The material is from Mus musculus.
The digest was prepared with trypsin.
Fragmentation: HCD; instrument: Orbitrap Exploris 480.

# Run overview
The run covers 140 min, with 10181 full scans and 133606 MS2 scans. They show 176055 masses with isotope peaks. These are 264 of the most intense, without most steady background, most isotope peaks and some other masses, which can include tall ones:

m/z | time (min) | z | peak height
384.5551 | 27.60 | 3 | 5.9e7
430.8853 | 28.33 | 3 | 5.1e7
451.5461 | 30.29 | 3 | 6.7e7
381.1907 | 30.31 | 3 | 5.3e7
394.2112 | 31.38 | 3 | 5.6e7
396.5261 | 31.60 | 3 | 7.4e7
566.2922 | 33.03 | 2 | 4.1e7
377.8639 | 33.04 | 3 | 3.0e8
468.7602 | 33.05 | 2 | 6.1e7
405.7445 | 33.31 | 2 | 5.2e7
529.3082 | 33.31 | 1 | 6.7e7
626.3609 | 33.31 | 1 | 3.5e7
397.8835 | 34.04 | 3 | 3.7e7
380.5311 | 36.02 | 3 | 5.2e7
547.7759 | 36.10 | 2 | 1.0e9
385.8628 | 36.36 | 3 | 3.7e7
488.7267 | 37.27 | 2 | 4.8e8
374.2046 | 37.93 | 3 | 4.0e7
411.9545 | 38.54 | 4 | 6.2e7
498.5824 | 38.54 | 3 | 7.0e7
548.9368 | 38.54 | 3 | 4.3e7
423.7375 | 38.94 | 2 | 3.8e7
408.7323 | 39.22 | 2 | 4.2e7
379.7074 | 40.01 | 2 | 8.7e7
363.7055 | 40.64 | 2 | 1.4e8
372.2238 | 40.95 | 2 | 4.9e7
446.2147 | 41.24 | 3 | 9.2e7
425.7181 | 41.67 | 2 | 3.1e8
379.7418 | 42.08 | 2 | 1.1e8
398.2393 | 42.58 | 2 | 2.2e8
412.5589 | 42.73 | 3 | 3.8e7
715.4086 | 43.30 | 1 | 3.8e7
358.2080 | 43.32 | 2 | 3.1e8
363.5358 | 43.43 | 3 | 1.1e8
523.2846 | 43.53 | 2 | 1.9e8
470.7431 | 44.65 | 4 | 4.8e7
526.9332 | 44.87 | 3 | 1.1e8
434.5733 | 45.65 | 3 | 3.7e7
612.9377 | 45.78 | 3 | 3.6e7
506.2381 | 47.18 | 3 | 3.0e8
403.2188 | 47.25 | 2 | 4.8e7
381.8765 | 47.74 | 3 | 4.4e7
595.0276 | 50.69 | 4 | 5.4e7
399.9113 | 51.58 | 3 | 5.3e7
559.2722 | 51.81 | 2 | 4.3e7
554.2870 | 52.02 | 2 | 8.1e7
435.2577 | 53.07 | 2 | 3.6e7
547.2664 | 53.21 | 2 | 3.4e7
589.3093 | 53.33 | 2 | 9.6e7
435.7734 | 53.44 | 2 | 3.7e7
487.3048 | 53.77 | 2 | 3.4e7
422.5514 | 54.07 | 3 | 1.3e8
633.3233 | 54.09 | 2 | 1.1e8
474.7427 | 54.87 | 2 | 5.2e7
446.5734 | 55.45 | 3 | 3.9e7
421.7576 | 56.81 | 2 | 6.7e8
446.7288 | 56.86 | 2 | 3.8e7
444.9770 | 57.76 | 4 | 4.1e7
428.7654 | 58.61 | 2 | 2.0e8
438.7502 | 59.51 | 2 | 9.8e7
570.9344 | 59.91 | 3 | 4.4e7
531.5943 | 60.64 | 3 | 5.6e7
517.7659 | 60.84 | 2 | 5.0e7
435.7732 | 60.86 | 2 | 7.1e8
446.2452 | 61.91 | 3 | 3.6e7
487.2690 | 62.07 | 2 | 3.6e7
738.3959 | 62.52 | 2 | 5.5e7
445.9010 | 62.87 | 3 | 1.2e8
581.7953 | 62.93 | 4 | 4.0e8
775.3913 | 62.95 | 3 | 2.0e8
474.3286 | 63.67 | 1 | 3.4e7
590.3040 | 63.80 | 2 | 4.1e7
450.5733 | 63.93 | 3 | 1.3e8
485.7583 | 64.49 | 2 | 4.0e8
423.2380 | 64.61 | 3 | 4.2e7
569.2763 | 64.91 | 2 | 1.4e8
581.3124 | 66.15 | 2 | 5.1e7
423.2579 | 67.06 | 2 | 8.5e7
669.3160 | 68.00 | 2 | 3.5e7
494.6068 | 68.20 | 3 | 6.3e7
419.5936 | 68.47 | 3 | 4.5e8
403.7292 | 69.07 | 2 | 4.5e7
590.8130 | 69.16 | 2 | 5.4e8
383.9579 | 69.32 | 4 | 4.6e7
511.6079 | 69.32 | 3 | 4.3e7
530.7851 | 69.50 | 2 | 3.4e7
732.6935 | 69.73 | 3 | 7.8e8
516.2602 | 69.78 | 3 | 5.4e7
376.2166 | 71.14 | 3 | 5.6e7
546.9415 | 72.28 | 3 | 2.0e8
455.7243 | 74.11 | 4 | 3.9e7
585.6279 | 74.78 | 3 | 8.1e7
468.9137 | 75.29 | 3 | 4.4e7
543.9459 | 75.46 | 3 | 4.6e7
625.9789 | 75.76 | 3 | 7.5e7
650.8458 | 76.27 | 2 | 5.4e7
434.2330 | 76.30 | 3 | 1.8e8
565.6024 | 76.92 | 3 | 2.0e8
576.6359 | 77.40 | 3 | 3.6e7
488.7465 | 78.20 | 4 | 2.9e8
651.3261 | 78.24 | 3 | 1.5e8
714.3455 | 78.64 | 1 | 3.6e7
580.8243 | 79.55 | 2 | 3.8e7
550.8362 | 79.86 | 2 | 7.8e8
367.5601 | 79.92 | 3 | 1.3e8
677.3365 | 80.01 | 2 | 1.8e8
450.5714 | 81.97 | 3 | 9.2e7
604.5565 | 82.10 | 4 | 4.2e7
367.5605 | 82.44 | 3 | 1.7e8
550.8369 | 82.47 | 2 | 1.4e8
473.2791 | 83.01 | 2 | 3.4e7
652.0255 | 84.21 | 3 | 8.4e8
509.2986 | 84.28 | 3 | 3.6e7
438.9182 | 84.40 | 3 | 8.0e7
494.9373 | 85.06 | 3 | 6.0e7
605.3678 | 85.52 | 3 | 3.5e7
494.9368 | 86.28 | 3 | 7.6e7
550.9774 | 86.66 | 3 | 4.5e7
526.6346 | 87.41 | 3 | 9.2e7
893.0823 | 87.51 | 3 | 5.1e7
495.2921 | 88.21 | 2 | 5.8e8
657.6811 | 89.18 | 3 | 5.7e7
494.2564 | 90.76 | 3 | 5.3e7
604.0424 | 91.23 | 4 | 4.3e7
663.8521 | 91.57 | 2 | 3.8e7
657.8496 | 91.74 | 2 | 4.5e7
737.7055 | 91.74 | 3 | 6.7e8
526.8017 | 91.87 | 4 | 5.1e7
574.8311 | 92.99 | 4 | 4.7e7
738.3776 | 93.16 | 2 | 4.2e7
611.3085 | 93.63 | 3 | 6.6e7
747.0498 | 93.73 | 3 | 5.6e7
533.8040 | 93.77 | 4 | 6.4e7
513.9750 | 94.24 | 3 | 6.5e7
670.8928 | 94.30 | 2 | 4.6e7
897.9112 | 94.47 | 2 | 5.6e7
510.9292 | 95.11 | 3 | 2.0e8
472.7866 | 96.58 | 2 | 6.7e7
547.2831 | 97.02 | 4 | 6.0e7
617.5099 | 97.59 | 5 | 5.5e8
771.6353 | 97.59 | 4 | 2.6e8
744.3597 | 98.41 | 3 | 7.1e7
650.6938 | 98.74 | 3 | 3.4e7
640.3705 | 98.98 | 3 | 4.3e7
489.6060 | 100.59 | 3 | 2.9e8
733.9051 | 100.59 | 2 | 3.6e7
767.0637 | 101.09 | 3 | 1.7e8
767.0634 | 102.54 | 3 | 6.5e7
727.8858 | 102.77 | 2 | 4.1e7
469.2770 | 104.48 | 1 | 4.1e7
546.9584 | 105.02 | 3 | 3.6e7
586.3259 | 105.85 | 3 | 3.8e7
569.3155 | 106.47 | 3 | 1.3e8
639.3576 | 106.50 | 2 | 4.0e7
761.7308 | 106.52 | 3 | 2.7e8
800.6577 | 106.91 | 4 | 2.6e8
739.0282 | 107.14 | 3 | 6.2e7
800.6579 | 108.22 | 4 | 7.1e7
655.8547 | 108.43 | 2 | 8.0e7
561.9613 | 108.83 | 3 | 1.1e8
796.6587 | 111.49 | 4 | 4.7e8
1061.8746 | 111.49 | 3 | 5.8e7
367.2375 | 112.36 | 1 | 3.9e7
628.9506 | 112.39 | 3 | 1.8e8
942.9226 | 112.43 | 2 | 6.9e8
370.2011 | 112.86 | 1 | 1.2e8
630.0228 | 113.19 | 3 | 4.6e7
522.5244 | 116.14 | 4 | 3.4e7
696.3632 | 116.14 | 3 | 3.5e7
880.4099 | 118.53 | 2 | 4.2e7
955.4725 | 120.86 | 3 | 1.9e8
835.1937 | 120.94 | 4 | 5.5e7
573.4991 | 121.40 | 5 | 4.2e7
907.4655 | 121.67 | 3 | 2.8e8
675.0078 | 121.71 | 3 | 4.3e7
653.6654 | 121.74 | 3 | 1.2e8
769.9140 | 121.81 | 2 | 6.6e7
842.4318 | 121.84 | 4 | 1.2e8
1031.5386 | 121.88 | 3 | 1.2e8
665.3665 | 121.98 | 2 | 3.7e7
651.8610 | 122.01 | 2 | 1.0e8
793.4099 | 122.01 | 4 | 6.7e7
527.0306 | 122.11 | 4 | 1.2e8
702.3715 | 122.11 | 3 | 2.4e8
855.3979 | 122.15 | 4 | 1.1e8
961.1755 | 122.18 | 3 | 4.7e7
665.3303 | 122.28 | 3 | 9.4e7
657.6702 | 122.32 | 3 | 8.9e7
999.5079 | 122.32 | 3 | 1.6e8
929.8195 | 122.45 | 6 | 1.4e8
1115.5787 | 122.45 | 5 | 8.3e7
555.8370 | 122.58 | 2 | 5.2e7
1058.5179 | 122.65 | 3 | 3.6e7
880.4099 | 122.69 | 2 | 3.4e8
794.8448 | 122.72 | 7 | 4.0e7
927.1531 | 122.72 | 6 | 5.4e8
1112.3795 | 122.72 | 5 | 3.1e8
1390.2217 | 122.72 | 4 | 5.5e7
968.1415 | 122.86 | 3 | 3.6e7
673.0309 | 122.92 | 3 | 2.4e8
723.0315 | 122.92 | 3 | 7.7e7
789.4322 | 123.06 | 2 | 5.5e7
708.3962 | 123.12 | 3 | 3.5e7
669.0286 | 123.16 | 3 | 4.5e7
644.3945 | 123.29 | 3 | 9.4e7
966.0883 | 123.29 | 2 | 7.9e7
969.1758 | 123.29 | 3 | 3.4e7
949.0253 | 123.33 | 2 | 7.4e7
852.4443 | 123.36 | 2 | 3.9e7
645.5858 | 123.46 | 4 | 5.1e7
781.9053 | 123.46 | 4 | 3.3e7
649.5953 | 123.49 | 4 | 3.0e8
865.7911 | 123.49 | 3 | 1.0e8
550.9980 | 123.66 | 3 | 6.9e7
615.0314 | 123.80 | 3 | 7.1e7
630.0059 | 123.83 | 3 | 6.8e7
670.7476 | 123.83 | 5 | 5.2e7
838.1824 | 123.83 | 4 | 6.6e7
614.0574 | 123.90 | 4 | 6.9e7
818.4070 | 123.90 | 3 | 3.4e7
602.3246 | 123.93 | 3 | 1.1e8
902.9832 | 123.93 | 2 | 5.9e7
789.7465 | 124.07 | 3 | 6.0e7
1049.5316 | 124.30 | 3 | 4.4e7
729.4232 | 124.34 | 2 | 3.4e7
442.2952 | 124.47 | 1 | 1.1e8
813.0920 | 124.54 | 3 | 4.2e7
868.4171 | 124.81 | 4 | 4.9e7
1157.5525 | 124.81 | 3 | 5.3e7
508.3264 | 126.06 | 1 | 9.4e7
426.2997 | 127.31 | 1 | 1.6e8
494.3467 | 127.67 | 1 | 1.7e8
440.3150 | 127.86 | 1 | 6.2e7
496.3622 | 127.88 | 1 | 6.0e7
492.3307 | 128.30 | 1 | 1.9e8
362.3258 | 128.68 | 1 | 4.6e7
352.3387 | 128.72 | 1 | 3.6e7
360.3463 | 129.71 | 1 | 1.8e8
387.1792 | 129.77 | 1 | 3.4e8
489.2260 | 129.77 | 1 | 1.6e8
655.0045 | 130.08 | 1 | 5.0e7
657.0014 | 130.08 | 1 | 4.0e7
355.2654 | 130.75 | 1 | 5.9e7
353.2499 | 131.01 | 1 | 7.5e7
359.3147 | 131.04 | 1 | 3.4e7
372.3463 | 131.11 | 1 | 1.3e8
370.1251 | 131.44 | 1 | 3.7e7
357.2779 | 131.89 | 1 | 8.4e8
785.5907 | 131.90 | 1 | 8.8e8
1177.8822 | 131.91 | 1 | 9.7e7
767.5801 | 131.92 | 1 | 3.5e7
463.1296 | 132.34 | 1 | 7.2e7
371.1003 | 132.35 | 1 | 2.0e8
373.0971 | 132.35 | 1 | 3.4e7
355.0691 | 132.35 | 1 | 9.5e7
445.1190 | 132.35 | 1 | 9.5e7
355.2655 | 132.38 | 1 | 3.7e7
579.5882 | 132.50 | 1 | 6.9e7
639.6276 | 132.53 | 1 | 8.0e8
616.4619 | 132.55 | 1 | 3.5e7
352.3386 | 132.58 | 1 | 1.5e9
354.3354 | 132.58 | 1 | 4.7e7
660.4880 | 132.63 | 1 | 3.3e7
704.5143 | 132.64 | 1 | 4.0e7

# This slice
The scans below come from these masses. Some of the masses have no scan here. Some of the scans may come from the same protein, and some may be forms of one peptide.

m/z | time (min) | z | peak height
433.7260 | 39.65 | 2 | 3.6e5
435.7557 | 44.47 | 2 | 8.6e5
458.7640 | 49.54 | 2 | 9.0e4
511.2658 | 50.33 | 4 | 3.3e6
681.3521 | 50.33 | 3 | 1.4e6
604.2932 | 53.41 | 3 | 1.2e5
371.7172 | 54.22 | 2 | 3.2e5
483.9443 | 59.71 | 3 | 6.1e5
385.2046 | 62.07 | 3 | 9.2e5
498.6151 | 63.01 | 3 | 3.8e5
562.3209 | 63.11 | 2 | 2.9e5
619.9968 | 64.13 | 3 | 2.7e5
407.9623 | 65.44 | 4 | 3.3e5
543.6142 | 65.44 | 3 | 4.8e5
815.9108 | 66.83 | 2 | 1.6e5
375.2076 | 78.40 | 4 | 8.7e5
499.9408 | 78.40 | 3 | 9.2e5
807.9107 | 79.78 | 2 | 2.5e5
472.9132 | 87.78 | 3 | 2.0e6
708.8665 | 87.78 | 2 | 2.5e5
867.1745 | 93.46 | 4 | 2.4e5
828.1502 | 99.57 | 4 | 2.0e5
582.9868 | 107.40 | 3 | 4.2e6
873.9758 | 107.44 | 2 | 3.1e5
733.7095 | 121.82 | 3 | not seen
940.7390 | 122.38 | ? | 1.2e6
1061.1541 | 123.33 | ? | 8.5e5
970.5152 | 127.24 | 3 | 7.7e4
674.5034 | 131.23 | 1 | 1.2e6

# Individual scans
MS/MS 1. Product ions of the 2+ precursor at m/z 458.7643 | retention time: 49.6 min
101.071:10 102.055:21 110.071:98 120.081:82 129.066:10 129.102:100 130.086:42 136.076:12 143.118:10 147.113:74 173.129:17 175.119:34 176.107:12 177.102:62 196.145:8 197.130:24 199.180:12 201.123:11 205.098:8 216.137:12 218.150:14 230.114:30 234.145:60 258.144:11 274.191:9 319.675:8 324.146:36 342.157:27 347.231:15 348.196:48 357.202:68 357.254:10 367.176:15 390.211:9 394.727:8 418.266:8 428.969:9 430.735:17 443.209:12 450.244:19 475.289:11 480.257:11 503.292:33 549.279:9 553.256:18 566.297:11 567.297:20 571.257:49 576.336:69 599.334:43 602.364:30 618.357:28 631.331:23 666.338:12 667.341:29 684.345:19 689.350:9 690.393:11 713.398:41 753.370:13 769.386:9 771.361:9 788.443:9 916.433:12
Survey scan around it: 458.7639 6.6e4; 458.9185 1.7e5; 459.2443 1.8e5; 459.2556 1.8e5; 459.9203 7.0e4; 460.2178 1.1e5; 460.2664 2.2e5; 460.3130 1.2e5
Candidate: not identified

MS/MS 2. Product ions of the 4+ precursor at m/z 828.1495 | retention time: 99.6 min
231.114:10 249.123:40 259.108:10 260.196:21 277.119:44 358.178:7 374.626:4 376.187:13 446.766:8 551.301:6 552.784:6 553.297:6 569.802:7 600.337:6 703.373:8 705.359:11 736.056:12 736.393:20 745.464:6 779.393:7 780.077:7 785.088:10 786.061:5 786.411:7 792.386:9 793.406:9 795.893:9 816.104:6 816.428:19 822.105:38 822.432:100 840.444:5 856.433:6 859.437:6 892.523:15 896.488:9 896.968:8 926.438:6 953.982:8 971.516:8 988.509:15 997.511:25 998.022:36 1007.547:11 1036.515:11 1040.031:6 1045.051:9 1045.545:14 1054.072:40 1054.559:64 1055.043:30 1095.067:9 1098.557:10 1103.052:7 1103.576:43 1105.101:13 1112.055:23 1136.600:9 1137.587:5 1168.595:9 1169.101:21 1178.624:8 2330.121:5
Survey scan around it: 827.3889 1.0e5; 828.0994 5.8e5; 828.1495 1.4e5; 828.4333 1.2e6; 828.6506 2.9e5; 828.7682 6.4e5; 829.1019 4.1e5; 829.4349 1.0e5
Candidate: GASHVVLENEIDSDPSLNDSLEPVSPEFQGK
Match probability: 0.60
Fragment ions: 551.301 = b_6; 705.359 = y_6; 792.386 = y_7; 793.406 = b_8; 988.509 = y_9; 1036.515 = b_10

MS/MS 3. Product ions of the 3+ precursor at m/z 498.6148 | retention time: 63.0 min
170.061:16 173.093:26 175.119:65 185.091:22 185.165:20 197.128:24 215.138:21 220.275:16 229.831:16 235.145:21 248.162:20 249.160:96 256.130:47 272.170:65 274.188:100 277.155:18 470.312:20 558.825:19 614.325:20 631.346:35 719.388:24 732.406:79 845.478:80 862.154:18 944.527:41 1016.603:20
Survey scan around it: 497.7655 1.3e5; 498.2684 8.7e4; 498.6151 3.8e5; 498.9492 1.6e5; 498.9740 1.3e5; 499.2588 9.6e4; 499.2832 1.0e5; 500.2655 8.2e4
Candidate: YLTTAVITNKDVR
Match probability: 0.99
Fragment ions: 173.093 = int(TA); 175.119 = y_1; 197.128 = int(LT-H2O); 215.138 = int(LT); 249.160 = a_2; 274.188 = y_2; 277.155 = b_2; 558.825 = y_10(2+); 614.325 = y_5-NH3; 631.346 = y_5; 732.406 = y_6; 845.478 = y_7

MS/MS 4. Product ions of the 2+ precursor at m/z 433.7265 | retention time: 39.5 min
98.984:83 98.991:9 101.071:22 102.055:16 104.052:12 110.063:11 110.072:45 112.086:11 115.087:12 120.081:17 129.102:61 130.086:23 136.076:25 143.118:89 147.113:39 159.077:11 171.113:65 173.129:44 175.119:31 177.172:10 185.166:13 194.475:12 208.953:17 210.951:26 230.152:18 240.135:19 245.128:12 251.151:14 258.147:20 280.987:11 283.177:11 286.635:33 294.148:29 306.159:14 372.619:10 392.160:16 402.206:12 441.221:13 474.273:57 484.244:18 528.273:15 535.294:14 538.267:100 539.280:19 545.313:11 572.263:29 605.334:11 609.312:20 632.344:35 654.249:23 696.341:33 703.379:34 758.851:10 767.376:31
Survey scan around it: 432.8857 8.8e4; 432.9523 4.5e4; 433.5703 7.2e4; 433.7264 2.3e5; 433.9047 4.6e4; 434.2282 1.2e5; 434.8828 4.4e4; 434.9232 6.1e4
Candidate: VASAPFM[+15.9949]K
Match probability: 0.99
Fragment ions: 104.052 = M immonium; 120.081 = F immonium; 129.102 = y_1-H2O; 130.086 = y_1-NH3; 143.118 = a_2; 147.113 = y_1; 171.113 = b_2; 230.152 = a_3; 240.135 = b_3-H2O; 258.147 = b_3; 294.148 = y_2; 441.221 = y_3; 474.273 = y_4-CH4SO; 538.267 = y_4; 545.313 = y_5-CH4SO; 609.312 = y_5; 632.344 = y_6-CH4SO; 696.341 = y_6; 703.379 = y_7-CH4SO; 767.376 = y_7

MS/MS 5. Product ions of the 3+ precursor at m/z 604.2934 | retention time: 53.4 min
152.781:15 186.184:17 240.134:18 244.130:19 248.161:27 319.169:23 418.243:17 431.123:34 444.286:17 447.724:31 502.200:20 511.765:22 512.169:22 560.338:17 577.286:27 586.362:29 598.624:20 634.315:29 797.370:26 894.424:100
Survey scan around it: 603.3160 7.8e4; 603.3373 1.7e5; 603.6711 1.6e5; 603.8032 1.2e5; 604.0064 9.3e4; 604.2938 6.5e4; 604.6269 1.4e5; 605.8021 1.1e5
Candidate: QGDM[+15.9949]VLEKPYSEATAR
Match probability: 0.90
Fragment ions: 244.130 = int(ATA); 418.243 = y_4; 431.123 = b_4-NH3; 447.724 = y_8(2+); 511.765 = y_9(2+); 598.624 = precursor-NH3(3+); 634.315 = y_6; 797.370 = y_7; 894.424 = y_8

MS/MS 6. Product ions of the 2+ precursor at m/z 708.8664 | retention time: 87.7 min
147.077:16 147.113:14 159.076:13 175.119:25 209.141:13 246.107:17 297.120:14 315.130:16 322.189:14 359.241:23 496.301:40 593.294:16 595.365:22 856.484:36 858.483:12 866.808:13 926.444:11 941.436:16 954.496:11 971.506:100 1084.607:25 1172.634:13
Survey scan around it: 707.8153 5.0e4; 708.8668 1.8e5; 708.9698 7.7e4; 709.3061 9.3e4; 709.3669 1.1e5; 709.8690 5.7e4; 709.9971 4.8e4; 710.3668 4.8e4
Candidate: TGSSIDNFVHALR
Match probability: 0.99
Fragment ions: 159.076 = b_2; 175.119 = y_1; 246.107 = b_3; 315.130 = b_4-H2O; 322.189 = int(HAL); 359.241 = y_3; 496.301 = y_4; 595.365 = y_5; 856.484 = y_7; 954.496 = y_8-NH3; 971.506 = y_8; 1084.607 = y_9

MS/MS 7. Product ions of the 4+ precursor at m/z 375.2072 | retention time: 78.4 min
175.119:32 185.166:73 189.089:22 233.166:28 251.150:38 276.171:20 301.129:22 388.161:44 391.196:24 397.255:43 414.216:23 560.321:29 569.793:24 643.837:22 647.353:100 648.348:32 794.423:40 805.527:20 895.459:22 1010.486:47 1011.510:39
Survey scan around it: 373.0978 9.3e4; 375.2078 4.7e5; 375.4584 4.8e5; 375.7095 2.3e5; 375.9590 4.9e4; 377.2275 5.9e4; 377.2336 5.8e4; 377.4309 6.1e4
Candidate: VIFKDTFSYHLK
Match probability: 0.99
Fragment ions: 185.166 = a_2; 251.150 = int(HL); 276.171 = int(FK); 301.129 = int(YH); 388.161 = int(SYH); 391.196 = int(FKD); 397.255 = y_3; 414.216 = int(YHL); 560.321 = y_4; 569.793 = y_9(2+); 647.353 = y_5; 794.423 = y_6; 895.459 = y_7; 1010.486 = y_8

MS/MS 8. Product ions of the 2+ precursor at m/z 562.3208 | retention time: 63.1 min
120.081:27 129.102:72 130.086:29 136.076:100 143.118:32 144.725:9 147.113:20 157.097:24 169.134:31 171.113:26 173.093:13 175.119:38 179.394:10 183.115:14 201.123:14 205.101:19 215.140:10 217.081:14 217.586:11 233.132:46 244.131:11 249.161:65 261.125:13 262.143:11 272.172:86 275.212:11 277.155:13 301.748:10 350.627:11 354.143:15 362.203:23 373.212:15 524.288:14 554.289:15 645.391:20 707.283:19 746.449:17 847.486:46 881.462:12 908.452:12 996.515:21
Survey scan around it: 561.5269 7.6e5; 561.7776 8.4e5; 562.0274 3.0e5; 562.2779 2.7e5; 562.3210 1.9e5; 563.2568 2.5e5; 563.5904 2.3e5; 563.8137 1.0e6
Candidate: YLTTAVITNK
Match probability: 0.90
Fragment ions: 129.102 = y_1-H2O; 130.086 = y_1-NH3; 136.076 = Y immonium; 147.113 = y_1; 244.131 = y_2-NH3; 249.161 = a_2; 277.155 = b_2; 362.203 = y_3; 645.391 = y_6; 746.449 = y_7; 847.486 = y_8

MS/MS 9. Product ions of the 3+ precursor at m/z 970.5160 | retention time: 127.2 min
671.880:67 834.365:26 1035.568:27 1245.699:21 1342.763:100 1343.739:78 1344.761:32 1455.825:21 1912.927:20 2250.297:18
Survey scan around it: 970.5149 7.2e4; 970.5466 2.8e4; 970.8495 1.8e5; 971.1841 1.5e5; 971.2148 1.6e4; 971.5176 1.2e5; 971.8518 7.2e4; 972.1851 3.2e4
Candidate: MTFDPEIFFNVLLPPIIFHAGYSLK
Match probability: 0.60
Fragment ions: 671.880 = y_12(2+); 834.365 = b_7; 1035.568 = y_9; 1245.699 = y_11; 1342.763 = y_12; 1455.825 = y_13

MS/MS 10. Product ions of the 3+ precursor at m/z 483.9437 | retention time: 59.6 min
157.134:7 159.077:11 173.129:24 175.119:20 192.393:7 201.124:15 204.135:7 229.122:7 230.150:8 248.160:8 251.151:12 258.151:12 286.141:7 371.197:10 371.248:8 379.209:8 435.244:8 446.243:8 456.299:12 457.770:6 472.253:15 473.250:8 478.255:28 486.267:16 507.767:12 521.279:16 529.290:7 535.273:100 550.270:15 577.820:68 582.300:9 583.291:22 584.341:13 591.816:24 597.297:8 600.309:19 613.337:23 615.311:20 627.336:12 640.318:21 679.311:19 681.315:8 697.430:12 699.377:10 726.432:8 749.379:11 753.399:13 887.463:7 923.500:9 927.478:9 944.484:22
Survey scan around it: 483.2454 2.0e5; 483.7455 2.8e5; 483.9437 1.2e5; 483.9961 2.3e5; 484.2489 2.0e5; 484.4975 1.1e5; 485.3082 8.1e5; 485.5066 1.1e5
Candidate: KGEVLGLLGHNGAGK
Match probability: 0.90
Fragment ions: 204.135 = y_2; 446.243 = y_5; 583.291 = y_6; 584.341 = b_6; 640.318 = y_7; 697.430 = b_7; 753.399 = y_8; 923.500 = y_10

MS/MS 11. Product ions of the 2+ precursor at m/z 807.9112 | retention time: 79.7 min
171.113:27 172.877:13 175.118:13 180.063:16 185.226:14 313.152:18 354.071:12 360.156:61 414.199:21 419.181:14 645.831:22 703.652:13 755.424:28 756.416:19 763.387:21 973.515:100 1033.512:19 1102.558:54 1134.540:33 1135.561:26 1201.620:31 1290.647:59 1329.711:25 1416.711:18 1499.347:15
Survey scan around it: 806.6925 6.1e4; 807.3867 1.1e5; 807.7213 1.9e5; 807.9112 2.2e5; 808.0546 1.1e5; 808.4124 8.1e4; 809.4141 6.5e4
Candidate: TPSQVEPLNTEIMR
Match probability: 0.90
Fragment ions: 171.113 = a_2; 175.118 = y_1; 313.152 = int(PSQ); 414.199 = b_4; 763.387 = y_6; 973.515 = y_8; 1102.558 = y_9; 1201.620 = y_10; 1416.711 = y_12

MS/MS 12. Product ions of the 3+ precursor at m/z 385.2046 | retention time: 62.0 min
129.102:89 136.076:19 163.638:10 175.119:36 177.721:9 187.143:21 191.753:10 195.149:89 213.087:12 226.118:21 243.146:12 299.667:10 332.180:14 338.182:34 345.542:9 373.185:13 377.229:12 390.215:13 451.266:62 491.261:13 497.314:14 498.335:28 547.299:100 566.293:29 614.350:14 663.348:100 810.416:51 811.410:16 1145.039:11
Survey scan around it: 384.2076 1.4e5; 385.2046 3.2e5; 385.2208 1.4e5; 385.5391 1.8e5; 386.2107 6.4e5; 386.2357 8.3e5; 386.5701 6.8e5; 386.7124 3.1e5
Candidate: TNKFPDLYR
Match probability: 0.99
Fragment ions: 136.076 = Y immonium; 175.119 = y_1; 213.087 = int(PD); 243.146 = int(NK); 332.180 = y_5(2+); 338.182 = y_2; 390.215 = int(NKF); 451.266 = y_3; 491.261 = b_4; 566.293 = y_4; 663.348 = y_5; 810.416 = y_6

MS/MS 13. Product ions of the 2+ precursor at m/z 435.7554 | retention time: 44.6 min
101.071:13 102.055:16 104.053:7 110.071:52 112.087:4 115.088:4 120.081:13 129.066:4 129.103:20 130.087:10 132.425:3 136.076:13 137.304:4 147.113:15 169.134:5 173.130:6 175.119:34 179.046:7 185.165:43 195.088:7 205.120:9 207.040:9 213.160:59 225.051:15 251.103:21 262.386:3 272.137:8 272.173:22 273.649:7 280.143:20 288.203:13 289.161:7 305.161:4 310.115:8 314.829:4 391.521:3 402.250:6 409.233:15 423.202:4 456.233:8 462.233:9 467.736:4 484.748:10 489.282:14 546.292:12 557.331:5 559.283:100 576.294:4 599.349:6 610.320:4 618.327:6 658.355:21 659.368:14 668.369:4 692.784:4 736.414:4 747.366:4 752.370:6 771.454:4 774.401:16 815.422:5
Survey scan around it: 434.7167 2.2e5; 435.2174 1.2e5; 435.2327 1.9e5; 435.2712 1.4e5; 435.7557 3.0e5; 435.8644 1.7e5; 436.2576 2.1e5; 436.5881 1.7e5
Candidate: VLVPATDR
Match probability: 0.55
Fragment ions: 112.087 = R-NH3 immonium; 175.119 = y_1; 185.165 = a_2; 213.160 = b_2; 272.137 = y_2-H2O; 280.143 = y_5(2+); 462.233 = y_4; 559.283 = y_5; 658.355 = y_6

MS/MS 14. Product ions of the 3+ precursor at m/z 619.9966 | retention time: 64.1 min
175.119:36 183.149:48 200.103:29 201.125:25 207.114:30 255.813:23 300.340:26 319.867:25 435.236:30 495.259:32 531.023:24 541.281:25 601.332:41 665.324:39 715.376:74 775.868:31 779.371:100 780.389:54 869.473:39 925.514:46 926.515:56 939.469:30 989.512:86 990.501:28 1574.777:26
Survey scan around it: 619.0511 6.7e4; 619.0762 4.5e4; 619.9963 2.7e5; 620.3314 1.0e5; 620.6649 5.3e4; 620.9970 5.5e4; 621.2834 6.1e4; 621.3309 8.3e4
Candidate: VKTPSQVEPLNTEIM[+15.9949]R
Match probability: 0.90
Fragment ions: 175.119 = y_1; 435.236 = y_3; 495.259 = y_8(2+); 601.332 = y_5-CH4SO; 665.324 = y_5; 715.376 = y_6-CH4SO; 779.371 = y_6; 869.473 = b_8; 925.514 = y_8-CH4SO; 989.512 = y_8

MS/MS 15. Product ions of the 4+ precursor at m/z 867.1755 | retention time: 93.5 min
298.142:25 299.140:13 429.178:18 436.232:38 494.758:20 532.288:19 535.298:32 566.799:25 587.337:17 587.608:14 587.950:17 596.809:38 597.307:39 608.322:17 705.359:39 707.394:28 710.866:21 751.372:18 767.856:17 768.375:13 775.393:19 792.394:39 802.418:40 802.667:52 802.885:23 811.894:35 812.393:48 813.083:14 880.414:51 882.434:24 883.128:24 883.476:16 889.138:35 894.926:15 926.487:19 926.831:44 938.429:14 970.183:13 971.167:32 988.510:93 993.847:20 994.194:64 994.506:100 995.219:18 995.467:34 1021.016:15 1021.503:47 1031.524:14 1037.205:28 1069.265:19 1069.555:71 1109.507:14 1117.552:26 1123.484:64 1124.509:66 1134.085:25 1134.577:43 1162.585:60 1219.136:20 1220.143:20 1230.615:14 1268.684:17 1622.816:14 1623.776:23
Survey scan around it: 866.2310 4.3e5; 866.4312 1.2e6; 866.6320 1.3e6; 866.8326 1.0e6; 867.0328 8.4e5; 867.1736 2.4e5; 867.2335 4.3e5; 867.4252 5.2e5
Candidate: RGASHVVLENEIDSDPSLNDSLEPVSPEFQGK
Match probability: 0.90
Fragment ions: 494.758 = y_9(2+); 532.288 = b_10(2+); 596.809 = b_11(2+); 597.307 = b_11(2+) 13C; 608.322 = b_6; 705.359 = y_6; 707.394 = b_7; 710.866 = b_13(2+); 792.394 = y_7; 802.885 = b_15-H2O(2+); 811.894 = b_15(2+); 812.393 = b_15(2+) 13C; 894.926 = b_17-H2O(2+); 988.510 = y_9; 1117.552 = y_10

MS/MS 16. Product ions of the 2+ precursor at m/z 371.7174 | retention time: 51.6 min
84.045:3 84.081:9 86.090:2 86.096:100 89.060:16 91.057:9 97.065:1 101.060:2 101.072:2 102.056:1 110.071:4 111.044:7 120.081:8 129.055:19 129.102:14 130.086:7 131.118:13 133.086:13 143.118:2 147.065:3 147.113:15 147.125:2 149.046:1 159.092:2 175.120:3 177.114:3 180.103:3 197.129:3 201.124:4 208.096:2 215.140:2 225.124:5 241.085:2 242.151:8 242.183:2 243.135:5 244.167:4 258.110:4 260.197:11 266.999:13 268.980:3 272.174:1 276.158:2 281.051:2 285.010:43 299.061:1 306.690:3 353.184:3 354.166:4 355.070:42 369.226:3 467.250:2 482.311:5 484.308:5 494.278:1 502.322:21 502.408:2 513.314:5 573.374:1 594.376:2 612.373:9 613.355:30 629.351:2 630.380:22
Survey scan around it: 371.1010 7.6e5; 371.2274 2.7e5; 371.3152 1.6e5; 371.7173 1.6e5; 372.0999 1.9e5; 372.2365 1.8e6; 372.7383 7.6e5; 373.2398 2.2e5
Candidate: no confident match

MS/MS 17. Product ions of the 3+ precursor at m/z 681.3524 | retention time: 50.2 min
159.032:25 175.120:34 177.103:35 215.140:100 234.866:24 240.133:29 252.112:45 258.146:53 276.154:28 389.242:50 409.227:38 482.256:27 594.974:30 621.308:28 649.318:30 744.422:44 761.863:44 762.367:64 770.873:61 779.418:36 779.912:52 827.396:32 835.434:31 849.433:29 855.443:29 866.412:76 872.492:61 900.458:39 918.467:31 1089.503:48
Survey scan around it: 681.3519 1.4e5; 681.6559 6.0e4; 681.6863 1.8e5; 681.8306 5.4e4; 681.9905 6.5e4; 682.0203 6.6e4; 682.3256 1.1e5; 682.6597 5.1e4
Candidate: EINQHNISPHQGNAILEK
Match probability: 0.90
Fragment ions: 215.140 = a_2; 252.112 = int(HN); 258.146 = y_2-H2O; 276.154 = y_2; 389.242 = y_3; 744.422 = y_7; 761.863 = b_14-H2O(2+); 762.367 = b_14-NH3(2+); 770.873 = b_14(2+); 779.418 = y_14(2+); 827.396 = b_15(2+); 849.433 = b_7; 855.443 = y_8-NH3; 872.492 = y_8; 900.458 = y_16(2+); 918.467 = b_8-H2O

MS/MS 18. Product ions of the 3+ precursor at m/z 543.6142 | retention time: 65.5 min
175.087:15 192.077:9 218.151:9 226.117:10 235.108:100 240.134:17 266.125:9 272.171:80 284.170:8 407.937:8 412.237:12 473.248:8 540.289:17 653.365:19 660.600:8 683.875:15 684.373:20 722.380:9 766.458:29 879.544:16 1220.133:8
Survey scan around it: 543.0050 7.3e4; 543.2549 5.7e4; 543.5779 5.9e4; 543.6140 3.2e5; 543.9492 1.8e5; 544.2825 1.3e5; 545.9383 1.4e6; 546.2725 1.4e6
Candidate: DFDDEKILIQHQK
Match probability: 0.99
Fragment ions: 235.108 = a_2; 266.125 = int(QH); 412.237 = y_3; 540.289 = y_4; 653.365 = y_5; 683.875 = y_11(2+); 684.373 = y_11(2+) 13C; 766.458 = y_6; 879.544 = y_7

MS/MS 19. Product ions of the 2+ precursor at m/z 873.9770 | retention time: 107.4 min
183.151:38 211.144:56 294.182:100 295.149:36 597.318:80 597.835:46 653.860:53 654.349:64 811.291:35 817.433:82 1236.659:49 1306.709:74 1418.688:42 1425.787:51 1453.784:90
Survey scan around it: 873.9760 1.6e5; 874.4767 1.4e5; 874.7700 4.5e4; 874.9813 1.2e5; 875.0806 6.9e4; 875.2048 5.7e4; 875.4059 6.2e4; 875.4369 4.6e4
Candidate: LPVEDVRPLSEAFFK
Match probability: 0.90
Fragment ions: 183.151 = a_2; 211.144 = b_2; 294.182 = y_2; 653.860 = b_12(2+); 817.433 = y_14(2+); 1306.709 = b_12; 1425.787 = a_13; 1453.784 = b_13

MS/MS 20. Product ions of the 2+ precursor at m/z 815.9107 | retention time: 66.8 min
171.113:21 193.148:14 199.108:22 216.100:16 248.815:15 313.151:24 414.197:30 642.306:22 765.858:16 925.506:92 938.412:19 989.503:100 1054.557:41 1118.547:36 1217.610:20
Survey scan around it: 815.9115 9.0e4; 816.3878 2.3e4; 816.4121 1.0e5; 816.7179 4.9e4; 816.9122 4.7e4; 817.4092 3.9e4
Compared with scan 11, this peptide measures about 16.00 Da heavier. The peaks in common include that scan's b_4. Shifted by that mass: scan 11's y_8 to 989.503, y_9 to 1118.547, y_10 to 1217.610.
Candidate: TPSQVEPLNTEIM[+15.9949]R
Match probability: 0.90
Fragment ions: 171.113 = a_2; 199.108 = b_2; 313.151 = int(PSQ); 414.197 = b_4; 642.306 = b_6; 925.506 = y_8-CH4SO; 989.503 = y_8; 1118.547 = y_9; 1217.610 = y_10

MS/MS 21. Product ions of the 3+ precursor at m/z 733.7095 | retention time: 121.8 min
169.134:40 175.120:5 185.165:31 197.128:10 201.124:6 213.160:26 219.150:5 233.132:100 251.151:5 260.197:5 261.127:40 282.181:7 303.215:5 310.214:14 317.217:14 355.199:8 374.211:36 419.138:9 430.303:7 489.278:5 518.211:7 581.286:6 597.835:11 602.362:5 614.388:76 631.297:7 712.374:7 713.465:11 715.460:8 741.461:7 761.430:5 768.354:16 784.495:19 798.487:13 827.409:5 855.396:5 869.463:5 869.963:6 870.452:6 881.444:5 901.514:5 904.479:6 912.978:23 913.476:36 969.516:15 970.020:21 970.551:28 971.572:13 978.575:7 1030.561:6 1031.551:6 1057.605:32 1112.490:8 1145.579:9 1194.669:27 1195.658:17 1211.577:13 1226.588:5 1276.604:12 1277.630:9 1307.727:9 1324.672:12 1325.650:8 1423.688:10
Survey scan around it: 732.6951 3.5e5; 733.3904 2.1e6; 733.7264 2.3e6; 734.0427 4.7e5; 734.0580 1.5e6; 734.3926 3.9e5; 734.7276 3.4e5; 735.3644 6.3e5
Candidate: VIVFSTQFMDEADILADRK isolated at M+1
Match probability: 0.90
Fragment ions: 185.165 = a_2; 213.160 = b_2; 303.215 = y_2; 489.278 = y_4; 602.362 = y_5; 901.514 = y_8; 1030.561 = y_9; 1145.579 = y_10; 1423.688 = y_12

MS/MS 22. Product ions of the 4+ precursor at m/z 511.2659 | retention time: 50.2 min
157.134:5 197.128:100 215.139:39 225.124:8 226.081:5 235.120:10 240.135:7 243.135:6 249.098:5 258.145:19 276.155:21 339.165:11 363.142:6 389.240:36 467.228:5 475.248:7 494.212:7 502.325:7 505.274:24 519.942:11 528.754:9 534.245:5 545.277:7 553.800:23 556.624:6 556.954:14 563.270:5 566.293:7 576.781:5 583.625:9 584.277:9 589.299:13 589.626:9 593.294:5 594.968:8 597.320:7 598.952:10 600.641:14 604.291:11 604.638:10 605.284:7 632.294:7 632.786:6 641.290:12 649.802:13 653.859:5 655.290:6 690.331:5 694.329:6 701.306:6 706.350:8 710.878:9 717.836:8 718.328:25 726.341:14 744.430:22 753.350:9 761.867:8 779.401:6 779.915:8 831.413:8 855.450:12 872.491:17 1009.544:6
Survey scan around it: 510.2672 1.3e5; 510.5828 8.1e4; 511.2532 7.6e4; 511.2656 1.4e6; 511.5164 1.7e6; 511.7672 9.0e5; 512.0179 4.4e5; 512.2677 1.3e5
Same neutral mass as scan 17, at another charge and at about the same time. The peaks in common include scan 17's y_2, y_3, y_7, y_8 and y_14(2+).
Candidate: EINQHNISPHQGNAILEK
Match probability: 0.99
Fragment ions: 215.139 = a_2; 225.124 = b_2-H2O; 235.120 = int(PH); 243.135 = b_2; 258.145 = y_2-H2O; 276.155 = y_2; 339.165 = b_3-H2O; 389.240 = y_3; 467.228 = b_4-H2O; 494.212 = int(NQHN); 502.325 = y_4; 505.274 = y_9(2+); 519.942 = y_14(3+); 534.245 = int(PHQGN); 553.800 = y_10(2+); 576.781 = b_10-H2O(2+); 589.626 = b_16(3+); 597.320 = y_11(2+); 600.641 = y_16(3+); 604.291 = b_5-H2O; 641.290 = b_11-NH3(2+); 653.859 = y_12(2+); 710.878 = y_13(2+); 718.328 = b_6-H2O; 726.341 = b_13-H2O(2+); 744.430 = y_7; 761.867 = b_14-H2O(2+); 779.401 = y_14(2+); 831.413 = b_7-H2O; 855.450 = y_8-NH3; 872.491 = y_8; 1009.544 = y_9

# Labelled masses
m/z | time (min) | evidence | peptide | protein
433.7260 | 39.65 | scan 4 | VASAPFM[+15.9949]K | Abca9
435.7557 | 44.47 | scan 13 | VLVPATDR (uncertain) | Eif3e, if the peptide is right
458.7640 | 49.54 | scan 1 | unknown | -
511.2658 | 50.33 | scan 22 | EINQHNISPHQGNAILEK | Slc9a9
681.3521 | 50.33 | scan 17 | EINQHNISPHQGNAILEK | Slc9a9
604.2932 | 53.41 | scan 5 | QGDM[+15.9949]VLEKPYSEATAR | Afg3l2
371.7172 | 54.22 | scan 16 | unknown | -
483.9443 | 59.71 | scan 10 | KGEVLGLLGHNGAGK | Abca9
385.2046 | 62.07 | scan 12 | TNKFPDLYR | Abca9 (or a close relative)
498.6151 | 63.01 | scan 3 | YLTTAVITNKDVR | Eif3e
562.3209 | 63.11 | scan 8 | YLTTAVITNK | Eif3e
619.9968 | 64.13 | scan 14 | VKTPSQVEPLNTEIM[+15.9949]R | Abca9 (or a close relative)
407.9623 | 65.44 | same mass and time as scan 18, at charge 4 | DFDDEKILIQHQK | Znf207
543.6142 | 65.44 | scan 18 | DFDDEKILIQHQK | Znf207
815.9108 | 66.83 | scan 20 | TPSQVEPLNTEIM[+15.9949]R | Abca9 (or a close relative)
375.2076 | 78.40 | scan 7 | VIFKDTFSYHLK | Abca9
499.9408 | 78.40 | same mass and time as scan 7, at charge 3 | VIFKDTFSYHLK | Abca9
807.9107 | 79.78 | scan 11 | TPSQVEPLNTEIMR | Abca9 (or a close relative)
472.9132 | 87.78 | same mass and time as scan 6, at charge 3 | TGSSIDNFVHALR | Abca9
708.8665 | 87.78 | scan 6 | TGSSIDNFVHALR | Abca9
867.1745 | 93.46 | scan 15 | RGASHVVLENEIDSDPSLNDSLEPVSPEFQGK | Abca9
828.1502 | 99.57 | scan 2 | GASHVVLENEIDSDPSLNDSLEPVSPEFQGK (uncertain) | Abca9, if the peptide is right
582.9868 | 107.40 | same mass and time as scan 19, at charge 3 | LPVEDVRPLSEAFFK | Abca9
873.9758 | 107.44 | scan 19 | LPVEDVRPLSEAFFK | Abca9
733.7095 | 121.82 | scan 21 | VIVFSTQFMDEADILADRK isolated at M+1 | Abca9
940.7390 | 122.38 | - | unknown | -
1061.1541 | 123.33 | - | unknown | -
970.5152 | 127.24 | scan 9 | MTFDPEIFFNVLLPPIIFHAGYSLK (uncertain) | Slc9a9, if the peptide is right
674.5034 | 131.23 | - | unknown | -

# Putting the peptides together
- Scans 3 and 8: 2 peptides of Eukaryotic translation initiation factor 3 subunit E (Eif3e, P60229). These scans cover residues 256-268 of its 445 residues. Scan 13 may belong here too.
- Scans 4, 6, 7, 10, 11, 12, 14, 15, 19, 20 and 21: 10 peptides of ATP-binding cassette sub-family A member 9 (Abca9, Q8K449). These scans cover residues 94-101, 128-139, 447-478, 668-686, 756-764, 921-933, 1317-1331, 1521-1536 and 1555-1569 of its 1623 residues. 3 of the peptides could also come from a close relative. Scan 2 may belong here too.